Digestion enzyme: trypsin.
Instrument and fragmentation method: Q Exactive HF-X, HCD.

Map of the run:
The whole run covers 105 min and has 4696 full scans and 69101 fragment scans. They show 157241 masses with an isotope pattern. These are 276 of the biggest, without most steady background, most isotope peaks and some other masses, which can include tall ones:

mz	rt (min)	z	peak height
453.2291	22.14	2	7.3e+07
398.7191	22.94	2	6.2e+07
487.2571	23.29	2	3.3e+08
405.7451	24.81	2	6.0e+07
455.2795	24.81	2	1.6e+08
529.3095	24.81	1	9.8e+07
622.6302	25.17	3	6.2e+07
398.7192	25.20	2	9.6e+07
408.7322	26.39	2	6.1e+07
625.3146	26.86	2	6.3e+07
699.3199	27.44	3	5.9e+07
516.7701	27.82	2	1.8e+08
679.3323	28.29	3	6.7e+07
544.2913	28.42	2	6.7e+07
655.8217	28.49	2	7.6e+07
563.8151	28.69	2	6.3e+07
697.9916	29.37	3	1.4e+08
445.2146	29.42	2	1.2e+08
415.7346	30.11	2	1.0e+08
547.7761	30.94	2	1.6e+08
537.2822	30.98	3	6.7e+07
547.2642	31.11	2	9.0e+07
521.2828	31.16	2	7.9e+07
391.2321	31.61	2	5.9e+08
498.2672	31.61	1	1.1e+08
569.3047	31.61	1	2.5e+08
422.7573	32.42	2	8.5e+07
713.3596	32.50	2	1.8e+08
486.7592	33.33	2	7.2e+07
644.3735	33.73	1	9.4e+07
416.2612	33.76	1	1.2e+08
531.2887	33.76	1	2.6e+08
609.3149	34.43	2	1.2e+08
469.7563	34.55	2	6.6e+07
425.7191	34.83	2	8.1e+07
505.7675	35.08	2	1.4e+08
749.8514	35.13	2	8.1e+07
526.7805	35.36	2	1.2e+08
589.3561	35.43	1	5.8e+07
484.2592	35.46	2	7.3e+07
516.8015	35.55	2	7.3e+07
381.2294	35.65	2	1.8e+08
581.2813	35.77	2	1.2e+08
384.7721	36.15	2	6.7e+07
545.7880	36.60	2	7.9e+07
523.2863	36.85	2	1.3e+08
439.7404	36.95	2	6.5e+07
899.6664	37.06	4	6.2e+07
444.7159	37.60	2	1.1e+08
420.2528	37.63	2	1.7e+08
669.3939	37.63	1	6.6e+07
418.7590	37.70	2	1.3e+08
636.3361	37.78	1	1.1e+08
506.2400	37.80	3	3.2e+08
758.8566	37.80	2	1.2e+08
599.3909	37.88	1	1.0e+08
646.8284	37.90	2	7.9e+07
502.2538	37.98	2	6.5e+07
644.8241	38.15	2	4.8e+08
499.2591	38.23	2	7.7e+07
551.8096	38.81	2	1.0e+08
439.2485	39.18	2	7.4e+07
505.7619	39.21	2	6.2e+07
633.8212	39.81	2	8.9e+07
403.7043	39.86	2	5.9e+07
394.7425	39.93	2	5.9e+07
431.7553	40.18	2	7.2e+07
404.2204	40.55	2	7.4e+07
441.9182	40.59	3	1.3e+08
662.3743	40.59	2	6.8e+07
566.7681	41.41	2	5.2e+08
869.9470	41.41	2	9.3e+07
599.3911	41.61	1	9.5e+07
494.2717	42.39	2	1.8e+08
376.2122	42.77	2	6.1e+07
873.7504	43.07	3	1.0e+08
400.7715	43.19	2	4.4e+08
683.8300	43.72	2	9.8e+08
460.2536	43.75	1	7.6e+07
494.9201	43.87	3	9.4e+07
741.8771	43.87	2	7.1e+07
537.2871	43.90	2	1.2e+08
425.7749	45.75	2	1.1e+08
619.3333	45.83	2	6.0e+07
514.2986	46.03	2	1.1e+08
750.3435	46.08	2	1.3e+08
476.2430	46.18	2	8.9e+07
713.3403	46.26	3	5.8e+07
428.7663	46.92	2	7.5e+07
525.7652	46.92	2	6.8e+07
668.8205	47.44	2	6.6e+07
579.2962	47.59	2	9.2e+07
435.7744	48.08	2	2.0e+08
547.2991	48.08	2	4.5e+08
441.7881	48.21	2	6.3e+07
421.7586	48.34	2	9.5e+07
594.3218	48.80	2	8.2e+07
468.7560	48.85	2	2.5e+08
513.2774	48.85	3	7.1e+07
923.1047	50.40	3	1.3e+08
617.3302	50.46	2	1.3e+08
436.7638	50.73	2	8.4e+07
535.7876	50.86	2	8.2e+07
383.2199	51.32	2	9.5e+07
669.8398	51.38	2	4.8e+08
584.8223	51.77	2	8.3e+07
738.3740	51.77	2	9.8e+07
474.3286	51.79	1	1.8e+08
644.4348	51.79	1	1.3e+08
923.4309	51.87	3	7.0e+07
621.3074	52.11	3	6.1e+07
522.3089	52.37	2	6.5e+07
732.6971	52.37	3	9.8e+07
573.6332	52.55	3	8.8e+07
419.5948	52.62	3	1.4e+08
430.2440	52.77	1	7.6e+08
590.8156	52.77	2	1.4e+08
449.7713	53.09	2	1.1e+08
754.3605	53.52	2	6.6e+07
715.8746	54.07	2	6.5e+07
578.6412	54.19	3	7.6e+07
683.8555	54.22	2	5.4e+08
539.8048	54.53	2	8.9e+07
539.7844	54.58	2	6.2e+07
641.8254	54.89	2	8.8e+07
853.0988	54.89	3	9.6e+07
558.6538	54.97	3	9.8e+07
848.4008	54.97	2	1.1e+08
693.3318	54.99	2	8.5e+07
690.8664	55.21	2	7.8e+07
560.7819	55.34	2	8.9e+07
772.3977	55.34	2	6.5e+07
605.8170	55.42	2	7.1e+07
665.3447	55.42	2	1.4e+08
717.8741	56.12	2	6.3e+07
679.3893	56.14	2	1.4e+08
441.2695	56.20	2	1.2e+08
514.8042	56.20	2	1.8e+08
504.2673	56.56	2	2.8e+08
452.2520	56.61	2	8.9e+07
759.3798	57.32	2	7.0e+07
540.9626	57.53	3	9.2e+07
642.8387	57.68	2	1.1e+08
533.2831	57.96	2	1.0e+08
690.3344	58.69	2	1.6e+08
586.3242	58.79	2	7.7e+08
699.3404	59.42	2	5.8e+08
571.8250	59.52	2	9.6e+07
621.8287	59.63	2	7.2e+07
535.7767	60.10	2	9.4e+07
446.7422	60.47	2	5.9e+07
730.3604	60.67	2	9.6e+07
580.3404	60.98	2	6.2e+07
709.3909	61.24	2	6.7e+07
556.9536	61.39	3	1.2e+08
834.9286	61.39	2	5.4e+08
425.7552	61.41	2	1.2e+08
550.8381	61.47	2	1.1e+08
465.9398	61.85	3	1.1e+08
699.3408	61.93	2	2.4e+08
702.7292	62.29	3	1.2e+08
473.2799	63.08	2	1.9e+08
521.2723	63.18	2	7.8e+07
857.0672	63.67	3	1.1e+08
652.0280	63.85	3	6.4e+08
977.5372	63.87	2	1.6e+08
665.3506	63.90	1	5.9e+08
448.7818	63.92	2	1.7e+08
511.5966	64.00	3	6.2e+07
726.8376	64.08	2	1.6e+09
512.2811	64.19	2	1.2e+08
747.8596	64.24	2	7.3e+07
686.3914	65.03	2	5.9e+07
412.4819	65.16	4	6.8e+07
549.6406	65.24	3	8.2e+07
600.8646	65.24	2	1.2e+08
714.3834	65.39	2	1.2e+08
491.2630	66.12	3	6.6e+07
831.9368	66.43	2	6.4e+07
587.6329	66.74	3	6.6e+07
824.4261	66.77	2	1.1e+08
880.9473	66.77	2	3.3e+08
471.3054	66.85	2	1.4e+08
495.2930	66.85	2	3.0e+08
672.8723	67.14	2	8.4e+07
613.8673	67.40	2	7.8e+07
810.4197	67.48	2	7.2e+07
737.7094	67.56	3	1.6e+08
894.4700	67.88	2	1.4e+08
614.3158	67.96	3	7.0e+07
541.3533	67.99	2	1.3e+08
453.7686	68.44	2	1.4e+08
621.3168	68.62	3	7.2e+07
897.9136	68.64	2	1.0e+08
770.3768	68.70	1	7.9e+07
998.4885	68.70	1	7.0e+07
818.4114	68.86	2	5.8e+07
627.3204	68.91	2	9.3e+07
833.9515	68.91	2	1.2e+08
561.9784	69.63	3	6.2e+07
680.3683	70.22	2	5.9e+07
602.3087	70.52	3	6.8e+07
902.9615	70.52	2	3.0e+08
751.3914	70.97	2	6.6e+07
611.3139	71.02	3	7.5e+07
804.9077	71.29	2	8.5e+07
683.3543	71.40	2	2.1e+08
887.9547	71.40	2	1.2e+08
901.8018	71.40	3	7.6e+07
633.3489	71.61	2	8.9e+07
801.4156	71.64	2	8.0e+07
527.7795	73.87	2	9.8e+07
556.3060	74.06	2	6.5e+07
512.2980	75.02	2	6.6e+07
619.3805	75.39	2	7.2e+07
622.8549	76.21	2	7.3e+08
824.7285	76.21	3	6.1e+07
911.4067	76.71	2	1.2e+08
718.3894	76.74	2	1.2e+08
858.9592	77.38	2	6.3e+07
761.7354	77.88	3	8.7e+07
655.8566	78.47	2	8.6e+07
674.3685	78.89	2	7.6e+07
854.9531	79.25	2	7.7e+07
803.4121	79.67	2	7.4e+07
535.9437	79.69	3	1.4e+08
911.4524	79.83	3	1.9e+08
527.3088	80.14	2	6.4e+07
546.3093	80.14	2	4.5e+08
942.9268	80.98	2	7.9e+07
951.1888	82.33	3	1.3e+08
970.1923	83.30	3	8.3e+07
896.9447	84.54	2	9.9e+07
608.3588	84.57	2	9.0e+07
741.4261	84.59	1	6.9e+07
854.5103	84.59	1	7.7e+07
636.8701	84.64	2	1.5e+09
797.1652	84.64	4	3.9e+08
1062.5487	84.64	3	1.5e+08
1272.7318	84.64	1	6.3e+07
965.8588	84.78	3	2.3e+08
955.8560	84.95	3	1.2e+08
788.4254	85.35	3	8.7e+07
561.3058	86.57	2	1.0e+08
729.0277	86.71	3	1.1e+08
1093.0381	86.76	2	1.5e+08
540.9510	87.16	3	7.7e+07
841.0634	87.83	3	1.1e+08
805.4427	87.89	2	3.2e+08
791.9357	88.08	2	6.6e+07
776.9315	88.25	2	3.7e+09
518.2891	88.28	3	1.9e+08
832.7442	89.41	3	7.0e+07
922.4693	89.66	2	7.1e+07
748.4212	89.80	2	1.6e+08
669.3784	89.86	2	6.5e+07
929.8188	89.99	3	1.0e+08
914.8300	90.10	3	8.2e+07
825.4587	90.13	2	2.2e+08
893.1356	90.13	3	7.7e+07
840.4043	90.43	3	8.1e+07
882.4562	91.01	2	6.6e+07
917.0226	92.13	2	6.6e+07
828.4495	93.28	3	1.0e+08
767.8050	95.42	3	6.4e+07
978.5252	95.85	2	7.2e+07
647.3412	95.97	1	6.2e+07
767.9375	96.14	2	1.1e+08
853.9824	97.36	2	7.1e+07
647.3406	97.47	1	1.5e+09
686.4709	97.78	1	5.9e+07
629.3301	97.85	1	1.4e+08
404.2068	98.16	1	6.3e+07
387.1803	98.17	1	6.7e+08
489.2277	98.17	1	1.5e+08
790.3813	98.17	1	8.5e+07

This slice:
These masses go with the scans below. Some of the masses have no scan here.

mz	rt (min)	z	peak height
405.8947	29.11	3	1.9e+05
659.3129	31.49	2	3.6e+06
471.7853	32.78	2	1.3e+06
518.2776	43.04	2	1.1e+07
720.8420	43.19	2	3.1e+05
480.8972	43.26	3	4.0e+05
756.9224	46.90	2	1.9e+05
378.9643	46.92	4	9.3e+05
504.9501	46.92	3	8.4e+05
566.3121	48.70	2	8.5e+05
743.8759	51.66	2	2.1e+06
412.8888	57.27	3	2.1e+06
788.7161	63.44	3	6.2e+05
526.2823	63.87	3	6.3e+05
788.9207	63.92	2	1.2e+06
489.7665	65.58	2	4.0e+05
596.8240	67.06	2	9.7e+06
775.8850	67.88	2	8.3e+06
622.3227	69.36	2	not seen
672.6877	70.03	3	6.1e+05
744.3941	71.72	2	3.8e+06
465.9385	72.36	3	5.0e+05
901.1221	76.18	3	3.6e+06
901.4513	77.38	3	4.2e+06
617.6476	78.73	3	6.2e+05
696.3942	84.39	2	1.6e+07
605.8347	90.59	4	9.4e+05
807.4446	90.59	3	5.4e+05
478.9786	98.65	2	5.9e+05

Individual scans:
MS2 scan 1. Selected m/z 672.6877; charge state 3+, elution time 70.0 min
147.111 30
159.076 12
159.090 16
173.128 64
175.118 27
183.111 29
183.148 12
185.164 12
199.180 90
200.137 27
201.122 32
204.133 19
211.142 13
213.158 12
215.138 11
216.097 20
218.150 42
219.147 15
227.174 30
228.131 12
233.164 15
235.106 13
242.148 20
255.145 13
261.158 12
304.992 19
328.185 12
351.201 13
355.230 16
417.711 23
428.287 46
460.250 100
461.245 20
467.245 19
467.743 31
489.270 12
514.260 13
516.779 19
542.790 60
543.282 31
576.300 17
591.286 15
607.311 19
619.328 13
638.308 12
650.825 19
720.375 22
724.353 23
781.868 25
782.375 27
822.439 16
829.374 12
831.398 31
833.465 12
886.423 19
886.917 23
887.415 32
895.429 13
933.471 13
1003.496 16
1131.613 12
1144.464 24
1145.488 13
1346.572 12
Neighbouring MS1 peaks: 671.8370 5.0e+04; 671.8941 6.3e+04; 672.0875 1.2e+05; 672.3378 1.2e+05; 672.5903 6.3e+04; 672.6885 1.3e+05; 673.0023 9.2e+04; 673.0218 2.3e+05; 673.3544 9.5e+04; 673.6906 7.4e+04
Putative peptide: IIQVDFSGGHEIYEPIAK [99%]
Identified fragments:
y1	147.111
a2	199.180
y2-18	200.137
y2-17	201.122
y2	218.150
b2	227.174
b3	355.230
y4	428.287
y11^2+	607.311
y12^2+	650.825
y6	720.375
y13^2+	724.353
y14^2+	781.868
y14^2+ iso1	782.375
y15^2+	831.398
y7	833.465
y16-18^2+	886.423
y16-17^2+	886.917
y16-17^2+ iso1	887.415
y16^2+	895.429

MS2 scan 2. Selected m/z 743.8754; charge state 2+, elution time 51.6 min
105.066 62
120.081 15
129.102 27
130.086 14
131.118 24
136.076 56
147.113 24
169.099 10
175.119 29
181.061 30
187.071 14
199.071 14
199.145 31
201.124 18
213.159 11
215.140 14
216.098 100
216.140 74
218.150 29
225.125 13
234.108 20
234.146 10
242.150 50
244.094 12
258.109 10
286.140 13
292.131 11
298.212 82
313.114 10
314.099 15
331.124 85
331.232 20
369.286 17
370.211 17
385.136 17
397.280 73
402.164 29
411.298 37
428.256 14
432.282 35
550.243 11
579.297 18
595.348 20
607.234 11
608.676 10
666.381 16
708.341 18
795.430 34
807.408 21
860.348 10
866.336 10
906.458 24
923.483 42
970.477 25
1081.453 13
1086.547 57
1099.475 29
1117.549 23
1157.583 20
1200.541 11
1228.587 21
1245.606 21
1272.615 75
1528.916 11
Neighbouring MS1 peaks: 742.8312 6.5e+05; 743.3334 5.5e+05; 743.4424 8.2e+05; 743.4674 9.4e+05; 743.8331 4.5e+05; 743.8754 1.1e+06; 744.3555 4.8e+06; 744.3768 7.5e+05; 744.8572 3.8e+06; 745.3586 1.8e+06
Putative peptide: LQQFYVETTETK [99%]
Identified fragments:
F immonium	120.081
y1-18	129.102
y1-17	130.086
Y immonium	136.076
y1	147.113
b2-17	225.125
b2	242.150
b3	370.211
y5	579.297
y6	708.341
y7	807.408
y8	970.477
y9	1117.549
y10-17	1228.587
y10	1245.606

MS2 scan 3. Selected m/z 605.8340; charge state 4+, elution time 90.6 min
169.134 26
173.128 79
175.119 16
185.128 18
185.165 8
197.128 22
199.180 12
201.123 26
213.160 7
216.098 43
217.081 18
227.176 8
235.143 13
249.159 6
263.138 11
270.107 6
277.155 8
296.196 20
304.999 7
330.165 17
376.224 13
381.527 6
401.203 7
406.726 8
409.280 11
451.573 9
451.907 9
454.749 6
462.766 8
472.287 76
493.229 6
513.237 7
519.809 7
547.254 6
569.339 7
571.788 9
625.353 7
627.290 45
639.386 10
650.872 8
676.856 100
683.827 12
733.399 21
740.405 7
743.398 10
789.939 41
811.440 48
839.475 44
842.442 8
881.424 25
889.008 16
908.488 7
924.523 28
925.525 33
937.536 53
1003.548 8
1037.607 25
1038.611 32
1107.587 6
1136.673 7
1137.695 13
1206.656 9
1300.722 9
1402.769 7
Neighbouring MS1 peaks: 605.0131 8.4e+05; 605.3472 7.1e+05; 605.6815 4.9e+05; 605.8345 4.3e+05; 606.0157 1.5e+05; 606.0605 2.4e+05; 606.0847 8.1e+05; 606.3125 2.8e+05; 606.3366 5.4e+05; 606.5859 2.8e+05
Putative peptide: no reliable match

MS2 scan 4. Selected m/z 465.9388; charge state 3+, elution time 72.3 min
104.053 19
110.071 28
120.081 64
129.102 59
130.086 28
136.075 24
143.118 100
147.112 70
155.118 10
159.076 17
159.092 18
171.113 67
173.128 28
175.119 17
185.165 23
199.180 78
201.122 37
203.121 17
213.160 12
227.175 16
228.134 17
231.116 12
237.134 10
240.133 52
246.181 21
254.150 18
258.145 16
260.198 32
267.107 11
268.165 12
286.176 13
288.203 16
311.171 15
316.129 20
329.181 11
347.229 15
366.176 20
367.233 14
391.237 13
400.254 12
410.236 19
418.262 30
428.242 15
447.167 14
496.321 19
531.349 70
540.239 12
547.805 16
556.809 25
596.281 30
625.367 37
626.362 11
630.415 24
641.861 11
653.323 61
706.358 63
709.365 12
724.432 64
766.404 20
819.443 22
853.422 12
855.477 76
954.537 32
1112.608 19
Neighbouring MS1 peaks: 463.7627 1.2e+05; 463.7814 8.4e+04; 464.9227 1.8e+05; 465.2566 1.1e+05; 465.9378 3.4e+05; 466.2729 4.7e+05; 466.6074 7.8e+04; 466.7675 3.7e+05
Putative peptide: LGIGTVMVEHVLK [99%]
Identified fragments:
M immonium	104.053
H immonium	110.071
y1-18	129.102
y1-17	130.086
a2	143.118
y1	147.112
b2	171.113
int(GIG)	228.134
int(GTV-18)	240.133
int(GTV)	258.145
y2	260.198
int(GIGT)	329.181
int(VEH)	366.176
y7^2+	428.242
y4	496.321
y10-18^2+	547.805
y10^2+	556.809
y5	625.367
y12^2+	641.861
y6	724.432
y7	855.477
y8	954.537
y10	1112.608

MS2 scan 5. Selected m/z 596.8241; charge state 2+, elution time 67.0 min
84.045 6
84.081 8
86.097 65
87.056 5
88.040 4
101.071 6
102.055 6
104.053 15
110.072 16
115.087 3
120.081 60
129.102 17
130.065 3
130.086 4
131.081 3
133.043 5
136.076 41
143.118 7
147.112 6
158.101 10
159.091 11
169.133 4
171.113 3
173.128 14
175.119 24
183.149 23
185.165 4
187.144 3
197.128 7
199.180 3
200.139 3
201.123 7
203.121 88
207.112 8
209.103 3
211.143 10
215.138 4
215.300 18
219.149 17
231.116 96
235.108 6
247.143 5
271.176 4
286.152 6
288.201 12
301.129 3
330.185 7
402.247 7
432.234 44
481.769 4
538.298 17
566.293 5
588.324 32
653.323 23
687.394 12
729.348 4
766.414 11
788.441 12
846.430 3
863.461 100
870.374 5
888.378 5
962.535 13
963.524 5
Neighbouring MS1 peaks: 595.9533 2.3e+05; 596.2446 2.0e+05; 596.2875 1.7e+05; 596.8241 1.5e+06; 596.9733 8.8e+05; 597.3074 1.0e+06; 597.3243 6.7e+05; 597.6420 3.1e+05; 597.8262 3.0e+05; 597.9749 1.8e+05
Putative peptide: MVVPIDTYVR [99%]
Identified fragments:
L/I immonium	86.097
D immonium	88.040
M immonium	104.053
Y immonium	136.076
int(VP-28)	169.133
y1	175.119
int(PI-28)	183.149
int(VP)	197.128
a2	203.121
int(PI)	211.143
b2	231.116
b3	330.185
y7^2+	432.234
y8^2+	481.769
y4	538.298
y5	653.323
y6	766.414
y7-17	846.430
y7	863.461
y8	962.535

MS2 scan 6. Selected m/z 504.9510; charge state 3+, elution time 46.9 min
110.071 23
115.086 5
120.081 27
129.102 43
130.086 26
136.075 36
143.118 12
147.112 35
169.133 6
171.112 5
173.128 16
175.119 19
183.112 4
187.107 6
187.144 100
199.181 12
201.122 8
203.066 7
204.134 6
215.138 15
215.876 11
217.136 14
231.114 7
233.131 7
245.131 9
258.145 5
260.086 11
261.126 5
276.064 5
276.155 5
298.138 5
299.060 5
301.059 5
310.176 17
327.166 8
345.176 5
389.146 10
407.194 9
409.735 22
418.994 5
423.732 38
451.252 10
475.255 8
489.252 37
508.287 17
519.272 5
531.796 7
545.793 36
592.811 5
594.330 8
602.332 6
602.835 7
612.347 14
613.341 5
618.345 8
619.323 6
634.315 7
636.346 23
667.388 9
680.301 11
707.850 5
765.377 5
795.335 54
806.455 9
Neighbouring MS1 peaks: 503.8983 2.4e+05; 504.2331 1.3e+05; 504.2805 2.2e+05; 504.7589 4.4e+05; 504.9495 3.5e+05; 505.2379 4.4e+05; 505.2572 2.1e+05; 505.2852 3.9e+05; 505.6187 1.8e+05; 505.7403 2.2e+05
Putative peptide: LGRPTSPHMLIYK [99%]
Identified fragments:
H immonium	110.071
y1-18	129.102
y1-17	130.086
Y immonium	136.075
a2	143.118
y1	147.112
b2	171.112
y2	310.176
b8^2+	423.732
y7^2+	451.252
b9^2+	489.252
b5-17	508.287
b10^2+	545.793
b6-18	594.330
b11^2+	602.332
b11^2+ iso1	602.835
b6	612.347
y5	667.388

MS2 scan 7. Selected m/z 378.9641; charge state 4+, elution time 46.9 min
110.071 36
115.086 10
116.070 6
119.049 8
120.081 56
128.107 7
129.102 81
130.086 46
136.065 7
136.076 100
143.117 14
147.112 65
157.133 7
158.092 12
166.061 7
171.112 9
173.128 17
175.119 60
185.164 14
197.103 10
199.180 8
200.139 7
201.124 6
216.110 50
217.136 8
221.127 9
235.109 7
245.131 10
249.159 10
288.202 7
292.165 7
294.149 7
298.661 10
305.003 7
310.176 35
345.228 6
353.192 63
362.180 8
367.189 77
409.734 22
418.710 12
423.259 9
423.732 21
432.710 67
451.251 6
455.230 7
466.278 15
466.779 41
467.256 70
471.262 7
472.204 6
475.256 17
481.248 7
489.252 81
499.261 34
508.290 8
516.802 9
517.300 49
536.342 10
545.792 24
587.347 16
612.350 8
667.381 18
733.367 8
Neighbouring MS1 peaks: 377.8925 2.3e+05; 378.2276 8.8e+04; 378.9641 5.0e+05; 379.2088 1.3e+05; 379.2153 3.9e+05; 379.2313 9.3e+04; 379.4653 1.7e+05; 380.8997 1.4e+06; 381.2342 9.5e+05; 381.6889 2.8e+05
Same neutral mass as scan 6, at another charge and at about the same time. Recurring here: that scan's b6, b8^2+, b9^2+, b10^2+, y1, y2, y5 and y7^2+.
Putative peptide: LGRPTSPHMLIYK [99%]
Identified fragments:
H immonium	110.071
y1-18	129.102
y1-17	130.086
Y immonium	136.076
a2	143.117
y1	147.112
b2	171.112
y2-18	292.165
y2	310.176
y3	423.259
b8^2+	423.732
y7^2+	451.251
y12^3+	467.256
b9^2+	489.252
b5-17	508.290
y4	536.342
b10^2+	545.792
b6	612.350
y5	667.381

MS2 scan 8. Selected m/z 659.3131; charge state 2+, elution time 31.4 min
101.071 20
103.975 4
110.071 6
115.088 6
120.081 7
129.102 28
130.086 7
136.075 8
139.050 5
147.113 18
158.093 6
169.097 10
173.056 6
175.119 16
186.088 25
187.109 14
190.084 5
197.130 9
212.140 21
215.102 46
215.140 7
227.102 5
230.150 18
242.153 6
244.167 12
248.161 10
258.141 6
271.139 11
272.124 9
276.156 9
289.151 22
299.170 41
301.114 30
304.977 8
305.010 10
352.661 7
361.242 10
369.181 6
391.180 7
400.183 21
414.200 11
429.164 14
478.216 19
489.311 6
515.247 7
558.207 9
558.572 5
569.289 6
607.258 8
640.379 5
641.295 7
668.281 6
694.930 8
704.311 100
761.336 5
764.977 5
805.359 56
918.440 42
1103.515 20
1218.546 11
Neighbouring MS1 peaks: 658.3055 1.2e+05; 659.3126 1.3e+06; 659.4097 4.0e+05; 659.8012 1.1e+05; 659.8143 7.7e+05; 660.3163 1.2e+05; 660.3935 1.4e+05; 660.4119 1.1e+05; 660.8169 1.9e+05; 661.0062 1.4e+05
Putative peptide: VDGQLTPESDEK [99%]
Identified fragments:
Q immonium	101.071
y1-18	129.102
y1-17	130.086
y1	147.113
int(GQ-28)	158.093
int(DG)	173.056
int(GQ)	186.088
a2	187.109
int(LT-18)	197.130
b2	215.102
int(LT)	215.140
int(PE)	227.102
y2-18	258.141
b3	272.124
y2	276.156
int(GQL)	299.170
int(DGQ)	301.114
y6^2+	352.661
y3	391.180
b4	400.183
int(DGQL)	414.200
int(PESD)	429.164
y4	478.216
y9-17^2+	515.247
int(PESDE)	558.207
y5	607.258
y6	704.311
y7	805.359
y8	918.440
y10	1103.515
y11	1218.546

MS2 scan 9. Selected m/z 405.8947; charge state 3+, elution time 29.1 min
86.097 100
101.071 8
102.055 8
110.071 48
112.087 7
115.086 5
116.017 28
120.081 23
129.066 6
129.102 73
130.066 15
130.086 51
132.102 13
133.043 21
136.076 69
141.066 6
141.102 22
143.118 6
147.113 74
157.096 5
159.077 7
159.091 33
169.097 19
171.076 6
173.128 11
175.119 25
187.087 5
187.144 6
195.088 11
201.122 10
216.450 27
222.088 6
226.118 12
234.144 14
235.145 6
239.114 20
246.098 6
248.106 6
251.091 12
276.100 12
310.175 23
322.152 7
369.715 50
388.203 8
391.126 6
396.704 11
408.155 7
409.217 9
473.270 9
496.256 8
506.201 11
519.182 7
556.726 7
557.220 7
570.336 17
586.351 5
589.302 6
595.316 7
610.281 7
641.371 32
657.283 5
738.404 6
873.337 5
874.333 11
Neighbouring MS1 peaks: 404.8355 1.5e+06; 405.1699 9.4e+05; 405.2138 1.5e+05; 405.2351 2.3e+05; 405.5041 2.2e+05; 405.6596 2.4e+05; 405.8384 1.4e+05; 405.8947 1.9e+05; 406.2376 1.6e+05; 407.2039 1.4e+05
Putative peptide: unidentified

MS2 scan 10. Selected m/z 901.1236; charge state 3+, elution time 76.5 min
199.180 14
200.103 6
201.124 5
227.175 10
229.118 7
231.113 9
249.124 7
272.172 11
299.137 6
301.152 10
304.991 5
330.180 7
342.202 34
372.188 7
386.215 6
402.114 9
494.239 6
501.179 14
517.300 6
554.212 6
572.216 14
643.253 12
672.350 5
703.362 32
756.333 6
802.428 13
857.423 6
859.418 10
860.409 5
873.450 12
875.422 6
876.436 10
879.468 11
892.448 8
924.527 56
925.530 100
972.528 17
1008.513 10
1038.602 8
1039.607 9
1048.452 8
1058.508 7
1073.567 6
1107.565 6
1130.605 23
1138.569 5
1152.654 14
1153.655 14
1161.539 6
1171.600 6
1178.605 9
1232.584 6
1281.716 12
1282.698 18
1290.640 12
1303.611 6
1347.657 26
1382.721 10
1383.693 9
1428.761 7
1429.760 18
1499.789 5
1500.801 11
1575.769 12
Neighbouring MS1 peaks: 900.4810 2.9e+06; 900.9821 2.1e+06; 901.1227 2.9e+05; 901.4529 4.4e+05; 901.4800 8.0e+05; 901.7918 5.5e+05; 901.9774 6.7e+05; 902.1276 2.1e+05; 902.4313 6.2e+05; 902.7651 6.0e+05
Putative peptide: FTVETNGAAVDTLGFAVEGPHQAEIK [60%]; else something else [40%]
Identified fragments:
b2-18	231.113
b2	249.124
b3-18	330.180
y8	879.468
y9	1008.513
y10	1107.565
y11	1178.605
y13	1382.721

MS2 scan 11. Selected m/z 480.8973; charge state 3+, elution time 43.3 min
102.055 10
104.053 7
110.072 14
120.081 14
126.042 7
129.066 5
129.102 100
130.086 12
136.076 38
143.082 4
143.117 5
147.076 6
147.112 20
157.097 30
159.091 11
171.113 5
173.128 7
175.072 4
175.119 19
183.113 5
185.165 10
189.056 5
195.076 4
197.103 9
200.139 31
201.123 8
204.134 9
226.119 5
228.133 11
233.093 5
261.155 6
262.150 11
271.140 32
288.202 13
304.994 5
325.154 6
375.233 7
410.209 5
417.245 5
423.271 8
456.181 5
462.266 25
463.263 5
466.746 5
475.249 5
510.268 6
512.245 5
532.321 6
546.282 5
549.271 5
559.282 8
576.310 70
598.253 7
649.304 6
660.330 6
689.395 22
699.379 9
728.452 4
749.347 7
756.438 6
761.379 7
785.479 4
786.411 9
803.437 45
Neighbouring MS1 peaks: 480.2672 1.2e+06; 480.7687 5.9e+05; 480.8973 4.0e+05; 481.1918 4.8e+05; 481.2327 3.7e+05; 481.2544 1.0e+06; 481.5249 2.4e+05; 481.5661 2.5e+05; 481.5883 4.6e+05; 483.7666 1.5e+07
Putative peptide: EEYSLAVHSYSR [99%]
Identified fragments:
a1	102.055
H immonium	110.072
Y immonium	136.076
y1	175.119
y2	262.150
y5^2+	325.154
y7^2+	410.209
y8^2+	466.746
y9^2+	510.268
y4	512.245
y5	649.304

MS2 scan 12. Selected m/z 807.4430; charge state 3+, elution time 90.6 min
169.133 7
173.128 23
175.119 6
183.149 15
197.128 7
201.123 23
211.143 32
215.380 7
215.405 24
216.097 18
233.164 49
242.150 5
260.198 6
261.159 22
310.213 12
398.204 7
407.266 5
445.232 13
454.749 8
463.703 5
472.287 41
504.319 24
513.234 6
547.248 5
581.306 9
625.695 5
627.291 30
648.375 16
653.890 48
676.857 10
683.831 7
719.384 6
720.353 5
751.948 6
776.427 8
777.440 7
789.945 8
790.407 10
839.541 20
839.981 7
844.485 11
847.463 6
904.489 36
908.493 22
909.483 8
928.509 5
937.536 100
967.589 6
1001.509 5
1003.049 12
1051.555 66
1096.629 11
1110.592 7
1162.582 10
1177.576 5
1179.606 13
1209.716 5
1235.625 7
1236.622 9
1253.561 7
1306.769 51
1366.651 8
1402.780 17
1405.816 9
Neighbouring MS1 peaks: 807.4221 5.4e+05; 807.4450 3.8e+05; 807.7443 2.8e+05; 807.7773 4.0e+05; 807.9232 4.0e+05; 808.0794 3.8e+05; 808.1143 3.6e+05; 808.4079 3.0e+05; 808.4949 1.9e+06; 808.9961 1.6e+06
Putative peptide: none found

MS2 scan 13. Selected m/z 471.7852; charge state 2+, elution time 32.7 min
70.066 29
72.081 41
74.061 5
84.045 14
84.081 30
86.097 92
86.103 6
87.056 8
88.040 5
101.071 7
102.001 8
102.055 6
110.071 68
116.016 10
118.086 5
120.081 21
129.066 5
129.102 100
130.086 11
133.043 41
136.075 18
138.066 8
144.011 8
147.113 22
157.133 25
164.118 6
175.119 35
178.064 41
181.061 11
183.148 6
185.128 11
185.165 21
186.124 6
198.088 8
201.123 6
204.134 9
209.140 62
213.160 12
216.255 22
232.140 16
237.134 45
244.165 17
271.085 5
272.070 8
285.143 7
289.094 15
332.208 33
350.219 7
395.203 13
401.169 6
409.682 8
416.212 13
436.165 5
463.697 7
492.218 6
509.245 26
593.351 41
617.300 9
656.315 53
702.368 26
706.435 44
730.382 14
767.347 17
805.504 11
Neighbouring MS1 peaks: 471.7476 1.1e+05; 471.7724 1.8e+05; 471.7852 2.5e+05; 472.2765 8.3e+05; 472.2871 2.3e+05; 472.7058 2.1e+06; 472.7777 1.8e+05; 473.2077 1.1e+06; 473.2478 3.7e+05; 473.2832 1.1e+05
Putative peptide: HVLPHLAR [95%]
Identified fragments:
P immonium	70.066
V immonium	72.081
L/I immonium	86.097
H immonium	110.071
y1	175.119
a2	209.140
b2	237.134
b3-18	332.208
b3	350.219
y5	593.351
y6	706.435
y7	805.504

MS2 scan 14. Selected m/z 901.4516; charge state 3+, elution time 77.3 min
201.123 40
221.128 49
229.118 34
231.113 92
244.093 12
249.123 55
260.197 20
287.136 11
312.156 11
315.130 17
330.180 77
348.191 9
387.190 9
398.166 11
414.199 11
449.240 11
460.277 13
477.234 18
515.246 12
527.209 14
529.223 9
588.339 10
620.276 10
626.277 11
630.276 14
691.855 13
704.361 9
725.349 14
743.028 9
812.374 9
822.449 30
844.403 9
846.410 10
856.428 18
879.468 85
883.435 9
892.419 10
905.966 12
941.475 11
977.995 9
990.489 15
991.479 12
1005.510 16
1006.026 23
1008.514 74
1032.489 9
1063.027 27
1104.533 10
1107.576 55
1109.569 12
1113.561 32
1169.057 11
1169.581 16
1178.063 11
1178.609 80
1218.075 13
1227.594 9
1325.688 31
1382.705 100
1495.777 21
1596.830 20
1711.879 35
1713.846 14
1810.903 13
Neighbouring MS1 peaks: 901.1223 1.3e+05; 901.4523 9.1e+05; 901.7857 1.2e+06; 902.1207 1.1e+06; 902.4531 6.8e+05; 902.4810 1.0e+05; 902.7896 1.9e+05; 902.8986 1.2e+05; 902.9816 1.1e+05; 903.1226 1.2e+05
Putative peptide: FTVETN(deam)GAAVDTLGFAVEGPHQAEIK [98%]
Identified fragments:
int(TV)	201.123
a2	221.128
int(VE)	229.118
b2-18	231.113
int(N(deam)GA)	244.093
b2	249.123
y2	260.197
int(N(deam)GAA)	315.130
b3-18	330.180
b3	348.191
int(AVDT)	387.190
a4	449.240
y4	460.277
b4	477.234
y5	588.339
y13^2+	691.855
y7	822.449
y16^2+	856.428
y8	879.468
b9	892.419
y17^2+	905.966
y18^2+	941.475
y9-18	990.489
b10	991.479
y20^2+	1005.510
y9	1008.514
y21^2+	1063.027
y22-18^2+	1104.533
y10	1107.576
y22^2+	1113.561
y23-18^2+	1169.057
y23-17^2+	1169.581
y23^2+	1178.063
y11	1178.609
y24^2+	1227.594
y12	1325.688
y13	1382.705
y14	1495.777
y15	1596.830
y16	1711.879
y17	1810.903

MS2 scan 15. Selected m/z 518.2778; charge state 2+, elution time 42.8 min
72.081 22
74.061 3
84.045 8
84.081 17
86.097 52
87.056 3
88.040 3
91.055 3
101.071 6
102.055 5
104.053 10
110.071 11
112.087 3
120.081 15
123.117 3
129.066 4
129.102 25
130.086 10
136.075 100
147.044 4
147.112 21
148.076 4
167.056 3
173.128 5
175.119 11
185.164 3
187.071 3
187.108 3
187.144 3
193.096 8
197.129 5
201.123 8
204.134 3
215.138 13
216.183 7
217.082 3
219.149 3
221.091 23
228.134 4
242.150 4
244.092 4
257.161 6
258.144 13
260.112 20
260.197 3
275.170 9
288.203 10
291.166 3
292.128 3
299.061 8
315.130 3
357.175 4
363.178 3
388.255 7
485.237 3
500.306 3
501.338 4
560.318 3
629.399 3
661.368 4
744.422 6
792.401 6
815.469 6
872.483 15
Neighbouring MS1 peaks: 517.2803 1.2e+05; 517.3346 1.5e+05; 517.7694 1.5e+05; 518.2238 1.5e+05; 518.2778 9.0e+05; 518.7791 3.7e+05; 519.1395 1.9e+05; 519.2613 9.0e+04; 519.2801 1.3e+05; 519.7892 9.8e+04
Putative peptide: YGADQLIQK [99%]
Identified fragments:
Q-17 immonium	84.045
K-17 immonium	84.081
L/I immonium	86.097
D immonium	88.040
Q immonium	101.071
int(GA)	129.066
y1-18	129.102
y1-17	130.086
Y immonium	136.075
y1	147.112
int(AD)	187.071
a2	193.096
b2	221.091
int(QL)	242.150
int(DQ)	244.092
y2-18	257.161
y2-17	258.144
y2	275.170
b3	292.128
int(ADQ)	315.130
int(DQL)	357.175
y3	388.255
y4	501.338
y5	629.399
y6	744.422
y8	872.483

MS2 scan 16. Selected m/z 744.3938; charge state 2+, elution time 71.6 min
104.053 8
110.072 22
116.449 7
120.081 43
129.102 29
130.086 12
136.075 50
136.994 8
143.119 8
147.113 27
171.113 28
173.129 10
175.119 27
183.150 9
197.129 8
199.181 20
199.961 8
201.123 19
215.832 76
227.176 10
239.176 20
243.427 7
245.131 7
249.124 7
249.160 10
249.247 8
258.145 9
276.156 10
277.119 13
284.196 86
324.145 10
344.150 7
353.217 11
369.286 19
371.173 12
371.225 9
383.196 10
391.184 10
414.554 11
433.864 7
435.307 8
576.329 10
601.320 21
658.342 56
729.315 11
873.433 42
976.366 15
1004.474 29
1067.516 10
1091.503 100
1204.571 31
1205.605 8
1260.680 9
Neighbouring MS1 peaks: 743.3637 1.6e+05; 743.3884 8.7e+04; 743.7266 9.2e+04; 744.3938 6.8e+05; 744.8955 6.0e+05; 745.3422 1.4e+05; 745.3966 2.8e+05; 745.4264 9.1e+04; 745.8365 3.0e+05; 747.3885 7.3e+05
Putative peptide: IGLISMSQGPLDEK [99%]
Identified fragments:
M immonium	104.053
y1-18	129.102
y1-17	130.086
a2	143.119
y1	147.113
b2	171.113
int(IS-28)	173.129
int(LI-28)	199.181
int(IS)	201.123
int(LI)	227.176
y2-18	258.145
y2	276.156
b3	284.196
int(GPLD)	383.196
y3	391.184
y5	601.320
y6	658.342
y8	873.433
y9	1004.474
y10	1091.503

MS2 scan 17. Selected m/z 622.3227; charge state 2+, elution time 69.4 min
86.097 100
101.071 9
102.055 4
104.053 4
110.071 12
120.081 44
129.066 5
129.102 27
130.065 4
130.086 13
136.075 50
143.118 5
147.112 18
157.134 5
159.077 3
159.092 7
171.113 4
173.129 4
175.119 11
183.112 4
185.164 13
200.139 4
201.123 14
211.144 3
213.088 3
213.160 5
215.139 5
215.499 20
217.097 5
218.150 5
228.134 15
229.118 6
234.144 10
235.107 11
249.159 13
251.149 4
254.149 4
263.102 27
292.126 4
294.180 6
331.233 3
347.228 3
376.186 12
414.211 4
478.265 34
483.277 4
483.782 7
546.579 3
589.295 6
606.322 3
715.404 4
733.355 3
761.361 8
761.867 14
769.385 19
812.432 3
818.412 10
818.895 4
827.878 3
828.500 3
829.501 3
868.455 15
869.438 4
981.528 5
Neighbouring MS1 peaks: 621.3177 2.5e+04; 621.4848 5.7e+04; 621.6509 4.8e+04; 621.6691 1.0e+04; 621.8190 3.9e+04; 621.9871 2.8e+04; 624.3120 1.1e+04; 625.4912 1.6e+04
Putative peptide: FDIVYQPSFK [99%]
Identified fragments:
L/I immonium	86.097
Q immonium	101.071
F immonium	120.081
y1-18	129.102
y1-17	130.086
Y immonium	136.075
y1	147.112
int(IV-28)	185.164
int(DI-28)	201.123
int(IV)	213.160
int(DI)	229.118
a2	235.107
b2	263.102
int(YQ)	292.126
y2	294.180
b3	376.186
y4	478.265
y5-17	589.295
y5	606.322
y6	769.385
y7	868.455
y8	981.528

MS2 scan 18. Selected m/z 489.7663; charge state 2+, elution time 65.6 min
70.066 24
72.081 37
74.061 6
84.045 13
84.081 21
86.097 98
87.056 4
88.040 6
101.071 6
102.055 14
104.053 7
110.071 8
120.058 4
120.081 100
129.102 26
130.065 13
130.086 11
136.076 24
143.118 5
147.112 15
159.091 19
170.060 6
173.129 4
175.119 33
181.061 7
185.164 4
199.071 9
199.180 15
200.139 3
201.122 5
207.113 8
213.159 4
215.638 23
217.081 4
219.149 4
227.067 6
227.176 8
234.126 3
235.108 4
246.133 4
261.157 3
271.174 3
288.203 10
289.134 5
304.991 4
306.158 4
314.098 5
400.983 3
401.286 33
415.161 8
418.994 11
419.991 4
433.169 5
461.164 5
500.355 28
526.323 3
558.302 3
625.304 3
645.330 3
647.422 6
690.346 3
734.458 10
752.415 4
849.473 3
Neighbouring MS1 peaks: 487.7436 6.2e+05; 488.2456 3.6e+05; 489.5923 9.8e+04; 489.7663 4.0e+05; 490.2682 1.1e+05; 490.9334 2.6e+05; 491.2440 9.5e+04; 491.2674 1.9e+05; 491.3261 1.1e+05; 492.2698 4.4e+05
Putative peptide: EDSFVLLR [99%]
Identified fragments:
V immonium	72.081
E-18 immonium	84.045
L/I immonium	86.097
D immonium	88.040
a1	102.055
F immonium	120.081
y1	175.119
int(VL-28)	185.164
int(LL-28)	199.180
int(SF-28)	207.113
int(VL)	213.159
a2	217.081
b2-18	227.067
int(LL)	227.176
int(SF)	235.108
y2-17	271.174
y2	288.203
b3-18	314.098
y3	401.286
b4-18	461.164
y4	500.355
y5	647.422
y6	734.458
y7	849.473

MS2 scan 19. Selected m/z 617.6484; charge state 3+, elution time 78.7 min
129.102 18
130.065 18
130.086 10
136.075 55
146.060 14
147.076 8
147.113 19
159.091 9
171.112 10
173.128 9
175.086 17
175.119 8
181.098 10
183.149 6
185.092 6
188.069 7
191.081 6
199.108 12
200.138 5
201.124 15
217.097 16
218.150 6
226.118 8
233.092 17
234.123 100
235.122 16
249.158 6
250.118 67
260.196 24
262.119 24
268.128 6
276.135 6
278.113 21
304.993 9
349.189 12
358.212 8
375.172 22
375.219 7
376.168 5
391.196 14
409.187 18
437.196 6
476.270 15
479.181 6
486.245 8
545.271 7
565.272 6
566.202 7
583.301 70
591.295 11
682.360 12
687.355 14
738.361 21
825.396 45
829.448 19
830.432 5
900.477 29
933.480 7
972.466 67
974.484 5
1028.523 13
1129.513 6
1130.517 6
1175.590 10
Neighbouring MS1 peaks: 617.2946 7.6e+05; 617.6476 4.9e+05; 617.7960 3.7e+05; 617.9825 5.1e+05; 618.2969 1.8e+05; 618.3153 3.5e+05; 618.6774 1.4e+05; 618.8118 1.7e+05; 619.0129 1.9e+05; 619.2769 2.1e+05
Putative peptide: NYLSPTFQAFVPHMAK [99%]
Identified fragments:
y1-18	129.102
y1-17	130.086
Y immonium	136.075
y1	147.113
y2-18	200.138
y2-17	201.124
y2	218.150
a2	250.118
b2	278.113
y3	349.189
b3	391.196
int(PHMA)	437.196
y4	486.245
int(PTFQA)	545.271
y5	583.301
y6	682.360
y12^2+	687.355
y7	829.448
y8	900.477
y9	1028.523
y10	1175.590
Apparently also in the isolation window: NFFSFDTDLK (2+), giving y2 260.196, b2 262.119, b3 409.187, y4 476.270, y5 591.295, y6 738.361, y7 825.396, y8 972.466

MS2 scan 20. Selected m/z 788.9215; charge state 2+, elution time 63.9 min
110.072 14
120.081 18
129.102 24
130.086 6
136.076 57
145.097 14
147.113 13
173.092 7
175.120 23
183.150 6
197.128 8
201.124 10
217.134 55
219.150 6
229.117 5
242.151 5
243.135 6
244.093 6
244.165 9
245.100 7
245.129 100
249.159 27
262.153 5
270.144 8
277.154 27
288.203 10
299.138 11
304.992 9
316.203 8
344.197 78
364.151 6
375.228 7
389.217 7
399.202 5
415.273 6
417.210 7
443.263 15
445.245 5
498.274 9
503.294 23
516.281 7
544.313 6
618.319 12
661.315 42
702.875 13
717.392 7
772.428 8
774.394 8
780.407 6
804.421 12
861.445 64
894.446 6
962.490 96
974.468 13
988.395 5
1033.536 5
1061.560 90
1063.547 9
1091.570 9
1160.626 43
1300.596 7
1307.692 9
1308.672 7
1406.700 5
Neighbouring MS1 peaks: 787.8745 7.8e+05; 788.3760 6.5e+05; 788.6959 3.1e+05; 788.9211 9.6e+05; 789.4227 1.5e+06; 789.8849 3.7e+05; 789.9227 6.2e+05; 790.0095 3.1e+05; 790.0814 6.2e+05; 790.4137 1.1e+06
Putative peptide: TAPFVVTGSVDQSIR [99%]
Identified fragments:
F immonium	120.081
a2	145.097
b2	173.092
y1	175.120
int(VT)	201.124
int(PF-28)	217.134
a3	242.151
int(DQ)	244.093
int(PF)	245.129
b3	270.144
y2	288.203
int(PFV)	344.197
a4	389.217
b4-18	399.202
b4	417.210
int(PFVV)	443.263
b5-18	498.274
y4	503.294
b5	516.281
int(PFVVT)	544.313
y5	618.319
y13^2+	702.875
y6	717.392
prec-17^2+	780.407
y7	804.421
y8	861.445
y9	962.490
y10	1061.560
y11	1160.626
y12	1307.692

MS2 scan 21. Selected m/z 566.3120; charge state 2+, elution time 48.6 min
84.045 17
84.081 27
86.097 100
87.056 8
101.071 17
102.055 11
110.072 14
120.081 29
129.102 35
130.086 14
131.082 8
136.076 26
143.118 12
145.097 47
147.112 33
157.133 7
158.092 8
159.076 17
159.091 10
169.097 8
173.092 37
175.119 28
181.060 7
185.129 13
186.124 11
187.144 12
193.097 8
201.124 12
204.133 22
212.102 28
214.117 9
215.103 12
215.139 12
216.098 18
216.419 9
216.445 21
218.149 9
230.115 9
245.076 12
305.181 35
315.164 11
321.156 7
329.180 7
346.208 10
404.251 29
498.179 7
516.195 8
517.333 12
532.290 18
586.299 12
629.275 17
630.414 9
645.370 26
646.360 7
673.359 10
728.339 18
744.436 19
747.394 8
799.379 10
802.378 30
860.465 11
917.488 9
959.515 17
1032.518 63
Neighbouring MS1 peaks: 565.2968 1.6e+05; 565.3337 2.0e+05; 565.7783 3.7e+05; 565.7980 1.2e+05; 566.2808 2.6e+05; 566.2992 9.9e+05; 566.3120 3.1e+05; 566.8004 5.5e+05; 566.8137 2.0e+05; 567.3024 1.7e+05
Putative peptide: VN(deam)GDDLIVTGK [50%]; else VNGDDLIVTGK as its M+1 isotope [35%]
The extra dalton could be deamidation or an isotope peak.
Identified fragments (best match):
K-17 immonium	84.081
L/I immonium	86.097
y1-18	129.102
y1-17	130.086
y1	147.112
y2-18	186.124
y2	204.133
b2	215.103
y3	305.181
y4	404.251
y5	517.333
y6	630.414
b7	728.339
y8	860.465
y9	917.488
y10	1032.518

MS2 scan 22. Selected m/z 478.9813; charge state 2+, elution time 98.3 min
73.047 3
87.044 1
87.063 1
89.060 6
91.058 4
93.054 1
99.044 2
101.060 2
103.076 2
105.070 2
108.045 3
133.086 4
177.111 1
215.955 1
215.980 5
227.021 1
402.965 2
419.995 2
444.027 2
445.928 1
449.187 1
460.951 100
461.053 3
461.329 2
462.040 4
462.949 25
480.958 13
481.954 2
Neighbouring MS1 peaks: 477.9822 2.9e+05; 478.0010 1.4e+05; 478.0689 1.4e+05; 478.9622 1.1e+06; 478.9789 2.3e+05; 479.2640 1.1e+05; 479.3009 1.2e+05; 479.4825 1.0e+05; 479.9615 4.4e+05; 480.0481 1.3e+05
Putative peptide: unassigned

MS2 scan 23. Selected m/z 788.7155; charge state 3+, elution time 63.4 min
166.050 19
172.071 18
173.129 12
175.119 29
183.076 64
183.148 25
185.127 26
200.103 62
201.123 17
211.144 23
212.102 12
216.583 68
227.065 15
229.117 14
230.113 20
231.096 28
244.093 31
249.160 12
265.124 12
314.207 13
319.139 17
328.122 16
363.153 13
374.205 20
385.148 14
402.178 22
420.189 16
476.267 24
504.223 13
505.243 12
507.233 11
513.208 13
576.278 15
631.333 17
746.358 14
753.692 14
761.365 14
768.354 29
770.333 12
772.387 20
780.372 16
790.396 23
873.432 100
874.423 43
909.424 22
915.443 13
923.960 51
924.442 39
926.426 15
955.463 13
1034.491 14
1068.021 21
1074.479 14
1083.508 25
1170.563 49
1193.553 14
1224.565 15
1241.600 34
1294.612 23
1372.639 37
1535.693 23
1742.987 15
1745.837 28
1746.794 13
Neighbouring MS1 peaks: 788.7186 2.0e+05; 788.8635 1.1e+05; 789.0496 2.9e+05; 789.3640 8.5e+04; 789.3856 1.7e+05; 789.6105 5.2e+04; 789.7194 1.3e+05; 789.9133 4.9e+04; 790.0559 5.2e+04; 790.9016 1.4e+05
Putative peptide: AQNGFTPLYMASQENHVETVK [90%]
Identified fragments:
b2-17	183.076
b2	200.103
int(NGF)	319.139
int(PLY)	374.205
y4	476.267
int(PLYM)	505.243
int(PLYMA)	576.278
y13^2+	768.354
y10	1170.563
y11-17	1224.565
y11	1241.600
y12	1372.639
y13	1535.693
y15	1745.837

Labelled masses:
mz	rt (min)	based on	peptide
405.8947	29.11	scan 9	no label
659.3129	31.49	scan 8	VDGQLTPESDEK
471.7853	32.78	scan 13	HVLPHLAR
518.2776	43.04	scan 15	YGADQLIQK
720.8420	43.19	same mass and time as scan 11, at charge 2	EEYSLAVHSYSR
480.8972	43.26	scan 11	EEYSLAVHSYSR
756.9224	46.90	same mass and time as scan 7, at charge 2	LGRPTSPHMLIYK
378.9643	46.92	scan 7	LGRPTSPHMLIYK
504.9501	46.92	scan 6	LGRPTSPHMLIYK
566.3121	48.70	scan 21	VN(deam)GDDLIVTGK (uncertain)
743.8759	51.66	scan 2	LQQFYVETTETK
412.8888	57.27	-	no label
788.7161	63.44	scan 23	AQNGFTPLYMASQENHVETVK
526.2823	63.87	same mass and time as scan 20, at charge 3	TAPFVVTGSVDQSIR
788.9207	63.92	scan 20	TAPFVVTGSVDQSIR
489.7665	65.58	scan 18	EDSFVLLR
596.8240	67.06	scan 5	MVVPIDTYVR
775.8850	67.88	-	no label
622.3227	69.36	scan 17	FDIVYQPSFK
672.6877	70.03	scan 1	IIQVDFSGGHEIYEPIAK
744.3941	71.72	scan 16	IGLISMSQGPLDEK
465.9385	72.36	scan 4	LGIGTVMVEHVLK
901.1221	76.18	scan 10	FTVETNGAAVDTLGFAVEGPHQAEIK (uncertain)
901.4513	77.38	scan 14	FTVETN(deam)GAAVDTLGFAVEGPHQAEIK
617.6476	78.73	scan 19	NYLSPTFQAFVPHMAK
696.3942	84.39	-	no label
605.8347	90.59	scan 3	no label
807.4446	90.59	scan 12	no label
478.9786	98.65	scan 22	no label